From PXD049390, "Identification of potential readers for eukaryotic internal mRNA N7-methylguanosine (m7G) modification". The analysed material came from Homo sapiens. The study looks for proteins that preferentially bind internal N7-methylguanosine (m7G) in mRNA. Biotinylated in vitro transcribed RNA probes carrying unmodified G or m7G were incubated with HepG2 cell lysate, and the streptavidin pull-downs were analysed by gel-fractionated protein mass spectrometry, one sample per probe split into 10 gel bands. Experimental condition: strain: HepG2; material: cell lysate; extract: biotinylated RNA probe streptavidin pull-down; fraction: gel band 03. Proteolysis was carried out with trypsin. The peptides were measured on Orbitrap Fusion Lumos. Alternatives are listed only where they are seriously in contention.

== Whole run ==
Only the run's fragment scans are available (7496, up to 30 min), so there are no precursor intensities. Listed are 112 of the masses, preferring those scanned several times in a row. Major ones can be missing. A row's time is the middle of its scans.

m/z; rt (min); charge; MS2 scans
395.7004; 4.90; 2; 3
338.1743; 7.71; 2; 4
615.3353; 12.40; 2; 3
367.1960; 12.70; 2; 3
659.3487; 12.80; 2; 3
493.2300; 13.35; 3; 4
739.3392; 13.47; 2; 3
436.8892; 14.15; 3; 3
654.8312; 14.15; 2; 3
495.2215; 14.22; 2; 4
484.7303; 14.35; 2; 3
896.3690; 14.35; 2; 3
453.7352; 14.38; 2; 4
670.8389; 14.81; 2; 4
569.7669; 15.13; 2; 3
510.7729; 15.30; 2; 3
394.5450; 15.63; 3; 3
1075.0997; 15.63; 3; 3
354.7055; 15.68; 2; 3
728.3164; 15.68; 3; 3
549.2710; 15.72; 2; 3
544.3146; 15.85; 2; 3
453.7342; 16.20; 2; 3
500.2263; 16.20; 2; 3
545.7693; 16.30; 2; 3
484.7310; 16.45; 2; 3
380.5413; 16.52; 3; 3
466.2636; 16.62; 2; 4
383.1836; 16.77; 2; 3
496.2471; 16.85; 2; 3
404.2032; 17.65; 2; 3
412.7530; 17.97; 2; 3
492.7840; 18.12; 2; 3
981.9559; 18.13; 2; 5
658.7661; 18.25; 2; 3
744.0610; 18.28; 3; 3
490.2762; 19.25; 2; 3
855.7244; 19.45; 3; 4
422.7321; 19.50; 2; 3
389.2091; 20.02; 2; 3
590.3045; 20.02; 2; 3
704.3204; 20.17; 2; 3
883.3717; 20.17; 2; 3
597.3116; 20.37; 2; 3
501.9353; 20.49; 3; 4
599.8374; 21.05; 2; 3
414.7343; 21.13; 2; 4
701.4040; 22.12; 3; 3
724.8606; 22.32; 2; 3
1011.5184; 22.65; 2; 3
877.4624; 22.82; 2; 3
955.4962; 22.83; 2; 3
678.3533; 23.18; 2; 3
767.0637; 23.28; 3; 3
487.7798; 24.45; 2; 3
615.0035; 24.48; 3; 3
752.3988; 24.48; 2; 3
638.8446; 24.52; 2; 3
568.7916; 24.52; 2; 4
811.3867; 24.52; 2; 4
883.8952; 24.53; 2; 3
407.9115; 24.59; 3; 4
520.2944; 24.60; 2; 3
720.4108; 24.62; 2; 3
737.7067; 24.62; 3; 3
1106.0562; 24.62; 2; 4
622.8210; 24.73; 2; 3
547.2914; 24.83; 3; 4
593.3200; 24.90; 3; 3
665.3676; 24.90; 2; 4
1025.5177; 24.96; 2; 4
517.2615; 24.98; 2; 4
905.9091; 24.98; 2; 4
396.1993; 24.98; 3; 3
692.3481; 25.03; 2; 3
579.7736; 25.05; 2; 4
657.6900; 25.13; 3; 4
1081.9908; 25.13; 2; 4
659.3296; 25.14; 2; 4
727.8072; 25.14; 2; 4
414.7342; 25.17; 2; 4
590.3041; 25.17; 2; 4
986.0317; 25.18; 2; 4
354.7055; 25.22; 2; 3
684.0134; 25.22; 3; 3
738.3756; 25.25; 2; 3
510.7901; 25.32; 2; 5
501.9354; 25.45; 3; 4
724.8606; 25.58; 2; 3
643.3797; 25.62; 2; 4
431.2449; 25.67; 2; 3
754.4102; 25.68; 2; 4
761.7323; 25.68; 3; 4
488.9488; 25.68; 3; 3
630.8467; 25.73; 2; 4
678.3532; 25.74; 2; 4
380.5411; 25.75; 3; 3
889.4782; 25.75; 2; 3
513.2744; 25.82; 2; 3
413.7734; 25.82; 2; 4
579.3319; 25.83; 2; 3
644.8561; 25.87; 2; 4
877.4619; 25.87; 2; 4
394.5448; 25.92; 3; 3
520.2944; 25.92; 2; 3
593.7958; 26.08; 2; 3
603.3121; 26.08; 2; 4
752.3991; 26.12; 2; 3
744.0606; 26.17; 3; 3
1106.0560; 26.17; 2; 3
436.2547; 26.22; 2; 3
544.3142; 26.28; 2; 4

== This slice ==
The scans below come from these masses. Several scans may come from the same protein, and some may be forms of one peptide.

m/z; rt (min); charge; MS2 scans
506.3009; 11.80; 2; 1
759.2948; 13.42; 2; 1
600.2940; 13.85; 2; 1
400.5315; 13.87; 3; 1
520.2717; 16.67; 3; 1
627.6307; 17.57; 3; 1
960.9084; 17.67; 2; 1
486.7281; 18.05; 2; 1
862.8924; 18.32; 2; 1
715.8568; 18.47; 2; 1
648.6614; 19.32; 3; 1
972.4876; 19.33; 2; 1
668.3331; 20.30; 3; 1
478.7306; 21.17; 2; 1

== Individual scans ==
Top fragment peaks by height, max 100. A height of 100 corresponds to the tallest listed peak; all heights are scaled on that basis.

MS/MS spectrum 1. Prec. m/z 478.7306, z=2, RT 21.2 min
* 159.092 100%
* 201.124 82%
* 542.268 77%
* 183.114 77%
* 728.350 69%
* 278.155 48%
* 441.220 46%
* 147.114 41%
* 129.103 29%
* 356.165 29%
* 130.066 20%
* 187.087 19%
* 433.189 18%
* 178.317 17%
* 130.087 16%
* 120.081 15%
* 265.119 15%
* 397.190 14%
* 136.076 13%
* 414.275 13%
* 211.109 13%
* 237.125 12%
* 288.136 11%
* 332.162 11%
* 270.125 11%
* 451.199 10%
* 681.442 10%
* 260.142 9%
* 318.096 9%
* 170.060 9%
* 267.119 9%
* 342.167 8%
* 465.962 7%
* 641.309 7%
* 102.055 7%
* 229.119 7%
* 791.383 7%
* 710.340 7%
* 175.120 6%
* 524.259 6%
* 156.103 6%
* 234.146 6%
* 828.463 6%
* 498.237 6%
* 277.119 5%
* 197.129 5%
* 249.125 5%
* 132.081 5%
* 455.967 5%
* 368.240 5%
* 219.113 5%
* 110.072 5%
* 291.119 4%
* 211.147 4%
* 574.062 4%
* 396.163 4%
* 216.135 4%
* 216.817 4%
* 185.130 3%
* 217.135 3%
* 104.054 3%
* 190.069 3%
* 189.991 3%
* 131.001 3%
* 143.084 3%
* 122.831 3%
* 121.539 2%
Plausible peptides:
1. EVWTYMK (prob. 99%)
Peak identities: {"159.092": "imm(W)", "201.124": "a2", "542.268": "y4", "728.350": "y5", "278.155": "y2", "441.220": "y3", "147.114": "y1", "129.103": "y1-H2O", "356.165": "y5-NH3 2+", "433.189": "internal WTY-H2O", "130.087": "y1-NH3", "265.119": "internal TY", "397.190": "b3-H2O", "136.076": "imm(Y)", "211.109": "b2-H2O", "237.125": "internal TY-CO", "288.136": "internal WT", "270.125": "internal WT-H2O", "451.199": "internal WTY", "260.142": "y2-H2O", "102.055": "a1", "229.119": "b2", "710.340": "y5-H2O", "524.259": "y4-H2O", "498.237": "b4-H2O", "396.163": "internal TYM", "104.054": "imm(M)"}

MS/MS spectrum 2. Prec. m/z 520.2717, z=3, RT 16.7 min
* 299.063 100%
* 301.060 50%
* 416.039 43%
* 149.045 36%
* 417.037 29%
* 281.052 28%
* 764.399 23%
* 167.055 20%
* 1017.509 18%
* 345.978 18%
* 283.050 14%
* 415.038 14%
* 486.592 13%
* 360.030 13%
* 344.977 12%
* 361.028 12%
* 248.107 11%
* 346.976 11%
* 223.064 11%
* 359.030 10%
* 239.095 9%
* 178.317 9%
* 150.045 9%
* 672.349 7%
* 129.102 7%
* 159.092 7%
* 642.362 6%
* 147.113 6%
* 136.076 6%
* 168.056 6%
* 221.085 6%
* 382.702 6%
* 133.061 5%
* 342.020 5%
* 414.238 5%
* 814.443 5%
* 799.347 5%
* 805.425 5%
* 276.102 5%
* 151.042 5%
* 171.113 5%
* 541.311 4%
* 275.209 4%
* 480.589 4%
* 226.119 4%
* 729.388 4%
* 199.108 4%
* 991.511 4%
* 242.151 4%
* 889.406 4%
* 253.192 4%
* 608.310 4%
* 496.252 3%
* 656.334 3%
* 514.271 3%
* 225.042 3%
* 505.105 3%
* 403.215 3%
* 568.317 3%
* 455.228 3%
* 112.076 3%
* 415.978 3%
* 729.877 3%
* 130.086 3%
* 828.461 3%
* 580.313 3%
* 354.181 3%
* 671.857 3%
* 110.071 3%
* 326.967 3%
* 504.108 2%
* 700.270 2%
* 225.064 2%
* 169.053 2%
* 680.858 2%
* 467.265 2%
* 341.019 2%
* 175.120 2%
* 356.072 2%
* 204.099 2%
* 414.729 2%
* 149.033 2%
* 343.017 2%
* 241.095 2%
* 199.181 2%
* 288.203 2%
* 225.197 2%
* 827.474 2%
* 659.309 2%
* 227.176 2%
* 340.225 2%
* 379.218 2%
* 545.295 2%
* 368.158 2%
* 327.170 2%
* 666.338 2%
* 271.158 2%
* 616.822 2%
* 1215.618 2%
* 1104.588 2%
Plausible peptides:
1. TPQQLWYTHEKK (prob. 90%)
Peak identities: {"486.592": "y11 3+", "672.349": "y10-NH3 2+", "129.102": "y1-H2O", "159.092": "imm(W)", "642.362": "y5", "147.113": "y1", "136.076": "imm(Y)", "805.425": "y6", "171.113": "a2", "541.311": "y4", "275.209": "y2", "729.388": "y11 2+", "199.108": "b2", "991.511": "y7", "608.310": "y9-NH3 2+", "496.252": "y7 2+", "514.271": "p-H2O 3+", "403.215": "y6 2+", "568.317": "b5", "455.228": "b4", "130.086": "y1-NH3", "671.857": "y10-H2O 2+", "110.071": "imm(H)", "680.858": "y10 2+", "327.170": "b3", "271.158": "y4 2+", "616.822": "y9 2+", "1215.618": "y9-NH3", "1104.588": "y8"}

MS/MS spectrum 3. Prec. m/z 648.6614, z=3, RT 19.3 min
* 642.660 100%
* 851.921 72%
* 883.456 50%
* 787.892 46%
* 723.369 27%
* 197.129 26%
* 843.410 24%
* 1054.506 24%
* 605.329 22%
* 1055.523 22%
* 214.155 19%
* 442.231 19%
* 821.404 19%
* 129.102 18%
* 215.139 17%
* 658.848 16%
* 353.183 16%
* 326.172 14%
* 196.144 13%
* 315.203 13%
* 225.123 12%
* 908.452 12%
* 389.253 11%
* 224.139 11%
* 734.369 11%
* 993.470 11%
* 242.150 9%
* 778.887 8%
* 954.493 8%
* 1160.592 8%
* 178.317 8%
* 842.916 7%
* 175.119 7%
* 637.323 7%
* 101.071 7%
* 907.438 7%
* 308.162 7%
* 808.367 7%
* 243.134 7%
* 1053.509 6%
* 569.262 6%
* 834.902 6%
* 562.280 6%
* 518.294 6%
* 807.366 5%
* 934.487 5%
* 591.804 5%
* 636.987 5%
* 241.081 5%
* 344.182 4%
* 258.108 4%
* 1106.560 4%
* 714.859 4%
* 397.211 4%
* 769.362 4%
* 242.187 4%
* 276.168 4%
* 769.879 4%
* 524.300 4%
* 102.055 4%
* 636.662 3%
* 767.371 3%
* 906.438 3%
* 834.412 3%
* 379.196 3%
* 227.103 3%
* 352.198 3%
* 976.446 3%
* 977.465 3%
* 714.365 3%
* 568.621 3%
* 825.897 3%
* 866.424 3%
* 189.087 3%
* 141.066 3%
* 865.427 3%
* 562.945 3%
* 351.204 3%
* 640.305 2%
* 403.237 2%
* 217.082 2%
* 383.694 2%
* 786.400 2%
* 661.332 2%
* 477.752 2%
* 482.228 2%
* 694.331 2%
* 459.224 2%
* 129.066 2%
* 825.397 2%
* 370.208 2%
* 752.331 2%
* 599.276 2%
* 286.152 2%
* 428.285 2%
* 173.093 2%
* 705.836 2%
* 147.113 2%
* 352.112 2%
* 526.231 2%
Plausible peptides:
1. QLQEERPELSESELTR (prob. 99%)
Peak identities: {"642.660": "p-H2O 3+", "851.921": "y14 2+", "787.892": "y13 2+", "723.369": "y12 2+", "197.129": "internal LT-H2O", "843.410": "y14-NH3 2+", "605.329": "y5", "214.155": "a2", "821.404": "y7", "215.139": "internal LT", "658.848": "y11 2+", "353.183": "b3-NH3", "225.123": "b2-NH3", "908.452": "y15 2+", "389.253": "y3", "224.139": "b2-H2O", "734.369": "y6", "993.470": "b8-NH3", "242.150": "b2", "778.887": "y13-H2O 2+", "1160.592": "y10", "842.916": "y14-H2O 2+", "175.119": "y1", "101.071": "a1", "834.902": "b14 2+", "518.294": "y4", "934.487": "y8", "258.108": "internal QE", "1106.560": "b9-NH3", "714.859": "y12-NH3 2+", "769.362": "b13-H2O 2+", "276.168": "y2", "102.055": "imm(E)", "767.371": "b6-NH3", "227.103": "internal PE", "352.198": "b3-H2O", "714.365": "y12-H2O 2+", "825.897": "b14-H2O 2+", "189.087": "internal SE-CO", "217.082": "internal SE", "383.694": "b6-H2O 2+", "661.332": "b11-H2O 2+", "482.228": "b4-NH3", "370.208": "b3", "286.152": "internal ER"}
Probably co-isolated: ELTAPDENIPAK (2+, m/z 649.33): y1 147.113, b2 243.134, y3 315.203, b3 344.182, y4 428.285, y7 786.400, y8 883.456, y9 954.493

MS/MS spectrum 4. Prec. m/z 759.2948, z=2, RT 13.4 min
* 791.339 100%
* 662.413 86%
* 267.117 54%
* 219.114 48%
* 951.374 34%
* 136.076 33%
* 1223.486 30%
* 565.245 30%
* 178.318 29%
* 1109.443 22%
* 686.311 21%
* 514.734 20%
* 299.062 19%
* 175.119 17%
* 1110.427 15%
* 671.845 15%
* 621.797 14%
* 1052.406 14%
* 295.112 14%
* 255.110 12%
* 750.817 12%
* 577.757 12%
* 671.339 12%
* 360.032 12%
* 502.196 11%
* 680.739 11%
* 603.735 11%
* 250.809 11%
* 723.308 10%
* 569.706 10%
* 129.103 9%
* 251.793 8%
Plausible peptides:
1. YMNGTC[+57.0215]PEGNSC[+57.0215]K (prob. 99%)
Peak identities: {"791.339": "y7", "267.117": "a2", "951.374": "y8", "136.076": "imm(Y)", "1223.486": "y11", "565.245": "y5", "1109.443": "y10", "1052.406": "y9", "295.112": "b2", "603.735": "y11-NH3 2+", "129.103": "y1-H2O"}

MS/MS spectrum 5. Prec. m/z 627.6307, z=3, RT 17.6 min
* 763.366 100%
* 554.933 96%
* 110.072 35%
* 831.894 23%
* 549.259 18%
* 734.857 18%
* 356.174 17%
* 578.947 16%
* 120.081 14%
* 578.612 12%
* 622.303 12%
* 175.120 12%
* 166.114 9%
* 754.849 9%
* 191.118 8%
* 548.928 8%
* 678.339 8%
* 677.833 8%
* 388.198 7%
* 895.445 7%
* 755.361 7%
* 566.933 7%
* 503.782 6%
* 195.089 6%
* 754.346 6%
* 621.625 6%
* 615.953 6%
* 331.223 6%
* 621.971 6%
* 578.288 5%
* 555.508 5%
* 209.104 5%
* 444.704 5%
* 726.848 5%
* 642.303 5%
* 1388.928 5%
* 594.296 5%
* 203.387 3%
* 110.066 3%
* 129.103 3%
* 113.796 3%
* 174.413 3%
Plausible peptides:
1. FAHGNAELHEWEERR (prob. 99%)
Peak identities: {"763.366": "y12 2+", "554.933": "y13 3+", "110.072": "imm(H)", "831.894": "y13 2+", "734.857": "y11 2+", "356.174": "b3", "578.947": "y14 3+ isotope", "120.081": "imm(F)", "578.612": "y14 3+", "175.120": "y1", "166.114": "y2 2+", "754.849": "y12-NH3 2+", "191.118": "a2", "678.339": "y10 2+ isotope", "677.833": "y10 2+", "388.198": "y5 2+", "195.089": "internal HG", "621.625": "p-H2O 3+", "331.223": "y2", "209.104": "internal AH"}

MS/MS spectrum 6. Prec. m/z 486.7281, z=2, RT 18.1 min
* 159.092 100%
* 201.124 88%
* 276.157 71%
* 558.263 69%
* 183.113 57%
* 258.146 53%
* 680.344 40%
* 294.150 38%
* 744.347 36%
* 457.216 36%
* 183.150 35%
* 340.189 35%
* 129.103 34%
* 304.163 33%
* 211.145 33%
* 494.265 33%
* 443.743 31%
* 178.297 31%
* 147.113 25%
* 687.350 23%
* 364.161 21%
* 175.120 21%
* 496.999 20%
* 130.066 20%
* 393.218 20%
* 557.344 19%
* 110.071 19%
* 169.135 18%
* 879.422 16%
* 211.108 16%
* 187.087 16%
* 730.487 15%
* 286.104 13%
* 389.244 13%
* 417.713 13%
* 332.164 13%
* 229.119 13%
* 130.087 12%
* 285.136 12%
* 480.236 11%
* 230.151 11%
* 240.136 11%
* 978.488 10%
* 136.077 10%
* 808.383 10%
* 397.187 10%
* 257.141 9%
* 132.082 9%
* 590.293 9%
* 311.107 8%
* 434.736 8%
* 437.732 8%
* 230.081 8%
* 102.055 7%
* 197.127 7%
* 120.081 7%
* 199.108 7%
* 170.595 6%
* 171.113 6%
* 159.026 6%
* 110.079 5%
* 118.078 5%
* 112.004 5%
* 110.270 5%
Compared with scan 1, the neutral mass is about 16.00 Da heavier. Shared peaks include scan 1's b2 and y1. Moved by the same mass: scan 1's y2 to 294.150, y3 to 457.216, y4 to 558.263, y5 to 744.347.
Plausible peptides:
1. EVWTYM[+15.9949]K (prob. 99%)
Peak identities: {"159.092": "imm(W)", "201.124": "a2", "558.263": "y4", "680.344": "y5-CH4SO", "294.150": "y2", "744.347": "y5", "457.216": "y3", "129.103": "y1-H2O", "494.265": "y4-CH4SO", "147.113": "y1", "364.161": "y5-NH3 2+", "393.218": "y3-CH4SO", "211.108": "b2-H2O", "229.119": "b2", "130.087": "y1-NH3", "230.151": "y2-CH4SO", "136.077": "imm(Y)", "397.187": "b3-H2O", "102.055": "a1"}

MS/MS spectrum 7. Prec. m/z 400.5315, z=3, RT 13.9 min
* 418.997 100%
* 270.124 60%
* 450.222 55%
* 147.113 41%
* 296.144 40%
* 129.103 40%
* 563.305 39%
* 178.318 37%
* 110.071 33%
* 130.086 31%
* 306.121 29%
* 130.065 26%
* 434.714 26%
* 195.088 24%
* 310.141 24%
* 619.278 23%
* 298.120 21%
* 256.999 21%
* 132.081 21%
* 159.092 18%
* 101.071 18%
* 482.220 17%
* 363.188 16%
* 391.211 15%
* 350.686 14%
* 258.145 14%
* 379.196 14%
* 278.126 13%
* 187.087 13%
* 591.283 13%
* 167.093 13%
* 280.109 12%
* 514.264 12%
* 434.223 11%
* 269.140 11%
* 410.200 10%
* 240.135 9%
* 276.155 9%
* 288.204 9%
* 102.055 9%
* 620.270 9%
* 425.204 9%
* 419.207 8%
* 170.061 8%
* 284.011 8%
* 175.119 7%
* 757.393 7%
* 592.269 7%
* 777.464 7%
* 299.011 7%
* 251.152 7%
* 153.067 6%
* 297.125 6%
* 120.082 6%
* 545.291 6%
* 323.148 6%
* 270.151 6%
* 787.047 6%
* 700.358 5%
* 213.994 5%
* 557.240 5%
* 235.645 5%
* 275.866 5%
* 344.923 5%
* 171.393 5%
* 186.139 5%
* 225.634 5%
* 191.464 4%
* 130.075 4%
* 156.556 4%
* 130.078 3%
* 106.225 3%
Plausible peptides:
1. QWQGHISSEK (prob. 99%)
Peak identities: {"450.222": "y4", "147.113": "y1", "129.103": "y1-H2O", "563.305": "y5", "110.071": "imm(H)", "130.086": "y1-NH3", "434.714": "y8-NH3 2+", "195.088": "internal GH", "310.141": "b5-H2O 2+", "619.278": "b5-H2O", "298.120": "b2-NH3", "159.092": "imm(W)", "101.071": "a1", "482.220": "b4-H2O", "363.188": "y3", "350.686": "y6 2+", "258.145": "y2-H2O", "379.196": "y7 2+", "167.093": "internal GH-CO", "434.223": "y8-H2O 2+", "410.200": "b7-H2O 2+", "276.155": "y2", "102.055": "imm(E)", "419.207": "b7 2+", "757.393": "y7", "251.152": "internal HI", "545.291": "y5-H2O", "323.148": "internal QGH", "700.358": "y6"}

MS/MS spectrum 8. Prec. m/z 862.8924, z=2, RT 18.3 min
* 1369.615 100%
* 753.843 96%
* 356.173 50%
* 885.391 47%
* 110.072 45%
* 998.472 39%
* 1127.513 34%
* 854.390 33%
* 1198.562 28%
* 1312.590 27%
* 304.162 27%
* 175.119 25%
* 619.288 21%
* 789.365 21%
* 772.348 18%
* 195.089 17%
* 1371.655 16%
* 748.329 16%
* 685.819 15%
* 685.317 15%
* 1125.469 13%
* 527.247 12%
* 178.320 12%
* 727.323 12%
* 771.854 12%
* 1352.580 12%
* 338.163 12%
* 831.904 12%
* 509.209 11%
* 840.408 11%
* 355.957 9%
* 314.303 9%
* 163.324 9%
Compared with scan 5, the neutral mass is about 156.10 Da lighter. Recurring here: scan 5's b3 and y1. Moved by the same mass, divided by the ion's charge: that scan's y12 2+ to 685.317 (y11 2+ here), y13 2+ to 753.843 (y12 2+ here).
Plausible peptides:
1. FAHGNAELHEWEER (prob. 99%)
Peak identities: {"1369.615": "y11", "753.843": "y12 2+", "356.173": "b3", "885.391": "y6", "110.072": "imm(H)", "998.472": "y7", "1127.513": "y8", "854.390": "p-NH3 2+", "1198.562": "y9", "1312.590": "y10", "304.162": "y2", "175.119": "y1", "619.288": "y4", "789.365": "y13 2+", "195.089": "internal HG", "748.329": "y5", "685.819": "y11 2+ isotope", "685.317": "y11 2+", "727.323": "b7", "1352.580": "y11-NH3", "338.163": "b3-H2O", "840.408": "b8"}

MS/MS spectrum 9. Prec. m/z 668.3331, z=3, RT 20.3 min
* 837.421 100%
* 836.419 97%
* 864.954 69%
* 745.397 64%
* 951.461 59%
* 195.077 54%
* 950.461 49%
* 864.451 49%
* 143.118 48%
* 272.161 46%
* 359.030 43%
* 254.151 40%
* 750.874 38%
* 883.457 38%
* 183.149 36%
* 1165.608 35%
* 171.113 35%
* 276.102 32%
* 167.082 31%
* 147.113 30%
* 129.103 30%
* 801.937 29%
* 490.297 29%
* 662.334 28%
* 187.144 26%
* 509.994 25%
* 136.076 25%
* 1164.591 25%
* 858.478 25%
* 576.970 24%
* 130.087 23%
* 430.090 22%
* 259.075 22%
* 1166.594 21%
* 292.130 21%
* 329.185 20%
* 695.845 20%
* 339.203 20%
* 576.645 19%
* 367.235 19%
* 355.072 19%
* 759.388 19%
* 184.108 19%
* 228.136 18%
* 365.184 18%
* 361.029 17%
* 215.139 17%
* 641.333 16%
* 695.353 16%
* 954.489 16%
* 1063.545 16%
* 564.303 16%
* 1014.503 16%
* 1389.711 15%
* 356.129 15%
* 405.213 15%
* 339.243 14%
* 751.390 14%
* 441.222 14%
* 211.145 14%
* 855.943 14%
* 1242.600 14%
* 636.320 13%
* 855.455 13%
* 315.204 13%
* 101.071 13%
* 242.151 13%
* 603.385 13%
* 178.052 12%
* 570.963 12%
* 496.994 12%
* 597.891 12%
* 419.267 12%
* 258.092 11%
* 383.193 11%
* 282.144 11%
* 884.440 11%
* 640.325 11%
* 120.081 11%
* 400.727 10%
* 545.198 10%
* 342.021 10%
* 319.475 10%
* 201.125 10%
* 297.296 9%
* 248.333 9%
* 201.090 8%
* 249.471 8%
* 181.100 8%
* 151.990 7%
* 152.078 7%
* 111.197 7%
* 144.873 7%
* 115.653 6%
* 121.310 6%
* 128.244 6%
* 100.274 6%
Plausible peptides:
1. QM[+15.9949]PLQFDLC[+57.0215]NHIASGKK (prob. 99%)
Peak identities: {"864.954": "y15 2+ isotope", "864.451": "y15 2+", "272.161": "internal IAS", "254.151": "internal IAS-H2O", "750.874": "y13-NH3 2+", "276.102": "b2", "147.113": "y1", "129.103": "y1-H2O", "490.297": "y5", "662.334": "p-H2O 3+", "130.087": "y1-NH3", "259.075": "b2-NH3", "329.185": "internal IASG", "339.203": "internal PLQ", "759.388": "y13 2+", "695.353": "y12 2+", "564.303": "y10 2+", "1014.503": "y9", "1389.711": "y12", "356.129": "b3-NH3", "855.943": "y15-NH3 2+", "855.455": "y15-H2O 2+", "315.204": "y3-NH3", "101.071": "a1", "603.385": "y6", "419.267": "y4", "258.092": "b2-H2O", "120.081": "imm(F)"}

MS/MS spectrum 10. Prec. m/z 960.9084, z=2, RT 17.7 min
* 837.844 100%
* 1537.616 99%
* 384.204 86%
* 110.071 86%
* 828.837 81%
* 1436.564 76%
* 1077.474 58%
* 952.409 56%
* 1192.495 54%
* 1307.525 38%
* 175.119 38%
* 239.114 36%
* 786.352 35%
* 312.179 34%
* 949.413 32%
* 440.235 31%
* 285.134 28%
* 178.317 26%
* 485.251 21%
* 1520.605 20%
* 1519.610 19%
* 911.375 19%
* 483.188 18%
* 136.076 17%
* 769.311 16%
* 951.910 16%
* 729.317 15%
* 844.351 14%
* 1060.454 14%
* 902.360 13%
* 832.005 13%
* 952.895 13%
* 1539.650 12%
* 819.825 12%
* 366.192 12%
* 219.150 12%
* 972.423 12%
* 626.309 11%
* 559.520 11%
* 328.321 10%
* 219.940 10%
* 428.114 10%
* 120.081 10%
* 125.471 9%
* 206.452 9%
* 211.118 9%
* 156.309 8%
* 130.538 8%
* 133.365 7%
Plausible peptides:
1. VFHTEDDQYC[+57.0215]WQHR (prob. 99%)
Peak identities: {"837.844": "y12 2+", "1537.616": "y11", "384.204": "b3", "110.071": "imm(H)", "828.837": "y12-H2O 2+", "1436.564": "y10", "1077.474": "y7", "952.409": "p-NH3 2+", "1192.495": "y8", "1307.525": "y9", "175.119": "y1", "239.114": "internal HT", "786.352": "y5", "312.179": "y2", "949.413": "y6", "440.235": "y3", "285.134": "internal FH", "485.251": "b4", "1520.605": "y11-NH3", "1519.610": "y11-H2O", "911.375": "y13 2+", "483.188": "internal HTED", "136.076": "imm(Y)", "769.311": "y11 2+", "951.910": "p-H2O 2+", "729.317": "b6", "844.351": "b7", "1060.454": "y7-NH3", "902.360": "y13-H2O 2+", "366.192": "b3-H2O", "219.150": "a2", "626.309": "y4", "120.081": "imm(F)", "211.118": "internal HT-CO"}

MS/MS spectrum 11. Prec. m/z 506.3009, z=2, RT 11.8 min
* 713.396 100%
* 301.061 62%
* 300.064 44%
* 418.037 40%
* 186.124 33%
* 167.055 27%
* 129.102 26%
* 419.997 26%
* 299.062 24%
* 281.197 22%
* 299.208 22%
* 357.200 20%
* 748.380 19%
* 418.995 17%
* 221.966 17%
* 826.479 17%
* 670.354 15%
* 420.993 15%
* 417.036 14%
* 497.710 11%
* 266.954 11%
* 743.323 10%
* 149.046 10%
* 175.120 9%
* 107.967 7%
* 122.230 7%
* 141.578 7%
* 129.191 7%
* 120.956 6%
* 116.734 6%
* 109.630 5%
Plausible peptides:
1. GKLPESPKR (prob. 90%)
Peak identities: {"713.396": "y6", "186.124": "b2", "281.197": "b3-H2O", "299.208": "b3", "357.200": "y6 2+", "826.479": "y7", "175.120": "y1"}

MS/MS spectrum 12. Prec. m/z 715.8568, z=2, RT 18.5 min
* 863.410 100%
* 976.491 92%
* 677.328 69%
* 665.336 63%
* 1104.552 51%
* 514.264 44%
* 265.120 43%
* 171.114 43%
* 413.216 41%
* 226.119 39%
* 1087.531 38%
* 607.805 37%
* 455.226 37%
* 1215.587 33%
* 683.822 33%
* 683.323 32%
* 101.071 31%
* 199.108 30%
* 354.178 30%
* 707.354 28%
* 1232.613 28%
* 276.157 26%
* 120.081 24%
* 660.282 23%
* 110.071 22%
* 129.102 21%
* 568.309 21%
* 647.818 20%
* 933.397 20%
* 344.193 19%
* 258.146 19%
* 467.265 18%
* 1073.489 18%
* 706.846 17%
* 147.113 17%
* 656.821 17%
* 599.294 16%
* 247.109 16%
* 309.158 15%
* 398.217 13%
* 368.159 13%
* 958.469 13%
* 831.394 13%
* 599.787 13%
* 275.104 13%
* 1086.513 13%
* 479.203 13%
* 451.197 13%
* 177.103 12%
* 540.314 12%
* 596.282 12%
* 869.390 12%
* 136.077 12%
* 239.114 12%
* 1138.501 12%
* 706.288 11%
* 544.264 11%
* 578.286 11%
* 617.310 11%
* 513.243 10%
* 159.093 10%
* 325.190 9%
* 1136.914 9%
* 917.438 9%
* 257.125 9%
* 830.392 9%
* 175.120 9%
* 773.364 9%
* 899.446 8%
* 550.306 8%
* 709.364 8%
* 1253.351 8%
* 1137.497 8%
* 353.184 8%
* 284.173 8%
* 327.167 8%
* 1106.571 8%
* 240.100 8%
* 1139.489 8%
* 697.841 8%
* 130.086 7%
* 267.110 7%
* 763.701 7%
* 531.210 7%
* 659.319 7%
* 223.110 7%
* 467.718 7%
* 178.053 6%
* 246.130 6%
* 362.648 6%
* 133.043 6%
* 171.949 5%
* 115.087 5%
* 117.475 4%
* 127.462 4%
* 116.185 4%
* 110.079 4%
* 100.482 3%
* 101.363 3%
Compared with scan 2, the neutral mass is about 128.09 Da lighter. Recurring here: scan 2's b2, b3, b4, b5 and y1. Shifted by that mass: scan 2's y4 to 413.216 (y3 here), y5 to 514.264 (y4 here), y6 to 677.328 (y5 here), y7 to 863.410 (y6 here), y8 to 976.491 (y7 here).
Plausible peptides:
1. TPQQLWYTHEK (prob. 99%)
Peak identities: {"863.410": "y6", "976.491": "y7", "677.328": "y5", "665.336": "y10 2+", "1104.552": "y8", "514.264": "y4", "265.120": "internal YT", "171.114": "a2", "413.216": "y3", "226.119": "internal PQ", "1087.531": "y8-NH3", "607.805": "y9-H2O 2+", "455.226": "b4", "1215.587": "y9-NH3", "101.071": "imm(Q)", "199.108": "b2", "354.178": "internal PQQ", "1232.613": "y9", "276.157": "y2", "110.071": "imm(H)", "129.102": "y1-H2O", "568.309": "b5", "258.146": "y2-H2O", "467.265": "internal PQQL", "147.113": "y1", "656.821": "y10-NH3 2+", "247.109": "internal YT-H2O", "309.158": "b3-H2O", "368.159": "internal THE", "451.197": "internal WYT", "540.314": "a5", "136.077": "imm(Y)", "239.114": "internal TH", "544.264": "y8-NH3 2+", "578.286": "b9 2+", "159.093": "imm(W)", "257.125": "internal QQ", "899.446": "b7-H2O", "550.306": "b5-H2O", "327.167": "b3", "130.086": "y1-NH3", "267.110": "internal HE", "659.319": "y5-H2O"}
Probably co-isolated: EYGFC[+57.0215]IM[+15.9949]DNHK (2+, m/z 715.30): y2 284.173, y3 398.217, y4 513.243, y5 660.282, y6 773.364, y7 933.397

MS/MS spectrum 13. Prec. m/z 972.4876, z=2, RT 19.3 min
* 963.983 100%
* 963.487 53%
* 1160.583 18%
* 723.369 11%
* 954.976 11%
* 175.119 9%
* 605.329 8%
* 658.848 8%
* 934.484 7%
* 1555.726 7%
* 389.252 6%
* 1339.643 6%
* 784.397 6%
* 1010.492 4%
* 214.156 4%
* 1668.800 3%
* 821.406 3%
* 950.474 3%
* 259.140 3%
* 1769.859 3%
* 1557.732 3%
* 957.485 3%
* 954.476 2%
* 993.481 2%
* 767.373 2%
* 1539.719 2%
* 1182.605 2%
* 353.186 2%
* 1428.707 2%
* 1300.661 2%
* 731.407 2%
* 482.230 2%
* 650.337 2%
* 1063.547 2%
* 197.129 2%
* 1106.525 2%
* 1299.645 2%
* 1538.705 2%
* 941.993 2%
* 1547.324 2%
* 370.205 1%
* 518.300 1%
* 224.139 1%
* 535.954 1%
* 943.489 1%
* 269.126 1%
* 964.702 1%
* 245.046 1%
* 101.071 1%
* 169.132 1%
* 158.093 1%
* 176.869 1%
Same neutral mass as scan 3, in a different charge state and at about the same time. The peaks in common include scan 3's y3, y4, y5, y7, y8, y10, y11 2+ and y12 2+.
Plausible peptides:
1. QLQEERPELSESELTR (prob. 99%)
Peak identities: {"963.983": "p-NH3 2+", "963.487": "p-H2O 2+", "1160.583": "y10", "723.369": "y12 2+", "175.119": "y1", "605.329": "y5", "658.848": "y11 2+", "934.484": "y8", "1555.726": "b13", "389.252": "y3", "1339.643": "b11", "784.397": "b6", "1010.492": "b8", "214.156": "a2", "1668.800": "b14", "821.406": "y7", "259.140": "y2-NH3", "1769.859": "b15", "1557.732": "y13-NH3", "993.481": "b8-NH3", "767.373": "b6-NH3", "1539.719": "b13-NH3 isotope", "353.186": "b3-NH3", "1428.707": "y12-NH3", "482.230": "b4-NH3", "650.337": "y11-NH3 2+", "1063.547": "y9", "1299.645": "y11-NH3", "1538.705": "b13-NH3", "370.205": "b3", "518.300": "y4", "224.139": "b2-H2O", "101.071": "a1", "158.093": "y1-NH3"}

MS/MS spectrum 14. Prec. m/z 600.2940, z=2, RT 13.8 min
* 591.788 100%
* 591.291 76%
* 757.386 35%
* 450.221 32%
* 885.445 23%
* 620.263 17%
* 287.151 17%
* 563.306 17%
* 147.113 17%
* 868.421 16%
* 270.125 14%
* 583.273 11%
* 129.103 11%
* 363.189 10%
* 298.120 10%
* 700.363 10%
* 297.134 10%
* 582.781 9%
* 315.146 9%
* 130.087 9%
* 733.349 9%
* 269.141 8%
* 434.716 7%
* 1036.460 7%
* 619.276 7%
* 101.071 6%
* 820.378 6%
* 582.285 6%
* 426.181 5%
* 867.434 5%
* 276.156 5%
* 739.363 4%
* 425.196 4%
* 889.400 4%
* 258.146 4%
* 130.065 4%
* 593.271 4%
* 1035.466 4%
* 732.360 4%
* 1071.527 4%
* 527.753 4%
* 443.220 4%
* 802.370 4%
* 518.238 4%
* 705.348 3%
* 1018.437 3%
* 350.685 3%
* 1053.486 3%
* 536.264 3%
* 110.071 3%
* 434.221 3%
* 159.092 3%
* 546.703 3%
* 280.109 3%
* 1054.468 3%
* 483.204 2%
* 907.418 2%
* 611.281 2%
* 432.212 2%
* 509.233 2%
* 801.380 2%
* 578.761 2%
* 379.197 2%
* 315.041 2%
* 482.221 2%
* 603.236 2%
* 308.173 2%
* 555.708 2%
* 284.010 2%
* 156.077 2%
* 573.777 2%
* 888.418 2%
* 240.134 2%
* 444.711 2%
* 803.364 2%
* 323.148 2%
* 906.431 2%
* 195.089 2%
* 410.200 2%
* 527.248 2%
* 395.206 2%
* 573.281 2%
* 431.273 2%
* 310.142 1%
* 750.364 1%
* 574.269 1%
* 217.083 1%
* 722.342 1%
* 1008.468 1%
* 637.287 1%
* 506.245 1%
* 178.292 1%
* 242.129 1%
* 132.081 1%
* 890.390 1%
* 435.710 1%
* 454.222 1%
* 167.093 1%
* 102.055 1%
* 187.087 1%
The same neutral mass as scan 7, at another charge and at about the same time. Recurring here: that scan's y2, y3, y4, y5, y6, y6 2+, y7 and y7 2+.
Plausible peptides:
1. QWQGHISSEK (prob. 99%)
Peak identities: {"591.788": "p-NH3 2+", "591.291": "p-H2O 2+", "757.386": "y7", "450.221": "y4", "885.445": "y8", "620.263": "b5-NH3", "287.151": "a2", "563.306": "y5", "147.113": "y1", "868.421": "y8-NH3", "129.103": "y1-H2O", "363.189": "y3", "298.120": "b2-NH3", "700.363": "y6", "297.134": "b2-H2O", "315.146": "b2", "130.087": "y1-NH3", "733.349": "b6-NH3", "434.716": "y8-NH3 2+", "1036.460": "b9-NH3", "619.276": "b5-H2O", "101.071": "a1", "820.378": "b7-NH3", "426.181": "b3-NH3", "867.434": "y8-H2O", "276.156": "y2", "425.196": "b3-H2O", "258.146": "y2-H2O", "1035.466": "b9-H2O", "732.360": "b6-H2O", "1071.527": "y9", "527.753": "y9-NH3 2+", "518.238": "b9-H2O 2+", "350.685": "y6 2+", "1053.486": "b9", "536.264": "y9 2+", "110.071": "imm(H)", "434.221": "y8-H2O 2+", "159.092": "imm(W)", "483.204": "b4-NH3", "432.212": "y4-H2O", "379.197": "y7 2+", "482.221": "b4-H2O", "308.173": "internal GHI", "323.148": "internal QGH", "906.431": "b8-H2O", "195.089": "internal GH", "410.200": "b7-H2O 2+", "527.248": "b9 2+", "395.206": "internal GHIS", "310.142": "b5-H2O 2+", "750.364": "b6", "217.083": "internal SE", "637.287": "b5", "167.093": "internal GH-CO", "102.055": "imm(E)"}

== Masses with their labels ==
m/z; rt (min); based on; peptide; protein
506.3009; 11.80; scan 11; GKLPESPKR; UBTF
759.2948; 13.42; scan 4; YMNGTC[+57.0215]PEGNSC[+57.0215]K; ZC3H7A
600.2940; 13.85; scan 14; QWQGHISSEK; ZC3H7A
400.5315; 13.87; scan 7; QWQGHISSEK; ZC3H7A
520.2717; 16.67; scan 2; TPQQLWYTHEKK; UBTF
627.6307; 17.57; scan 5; FAHGNAELHEWEERR; ZC3H7A
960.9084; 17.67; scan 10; VFHTEDDQYC[+57.0215]WQHR; ZC3H7A
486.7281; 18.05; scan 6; EVWTYM[+15.9949]K; ZC3H7A
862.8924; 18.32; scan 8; FAHGNAELHEWEER; ZC3H7A
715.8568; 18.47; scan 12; TPQQLWYTHEK; UBTF
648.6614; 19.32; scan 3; QLQEERPELSESELTR; UBTF
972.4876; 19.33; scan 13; QLQEERPELSESELTR; UBTF
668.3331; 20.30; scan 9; QM[+15.9949]PLQFDLC[+57.0215]NHIASGKK; ZC3H7A
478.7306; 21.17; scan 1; EVWTYMK; ZC3H7A

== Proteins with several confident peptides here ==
- Scans 1, 4, 5, 6, 7, 8, 9, 10 and 14: 7 peptides of Zinc finger CCCH domain-containing protein 7A (ZC3H7A, Q8IWR0). These scans cover residues 767-783, 800-806, 871-880, 885-898 and 910-937 of its 971 residues.
- Scans 2, 3, 11, 12 and 13: 4 peptides of Nucleolar transcription factor 1 (UBTF, P17480). These scans cover residues 201-212, 424-439 and 479-487 of its 764 residues.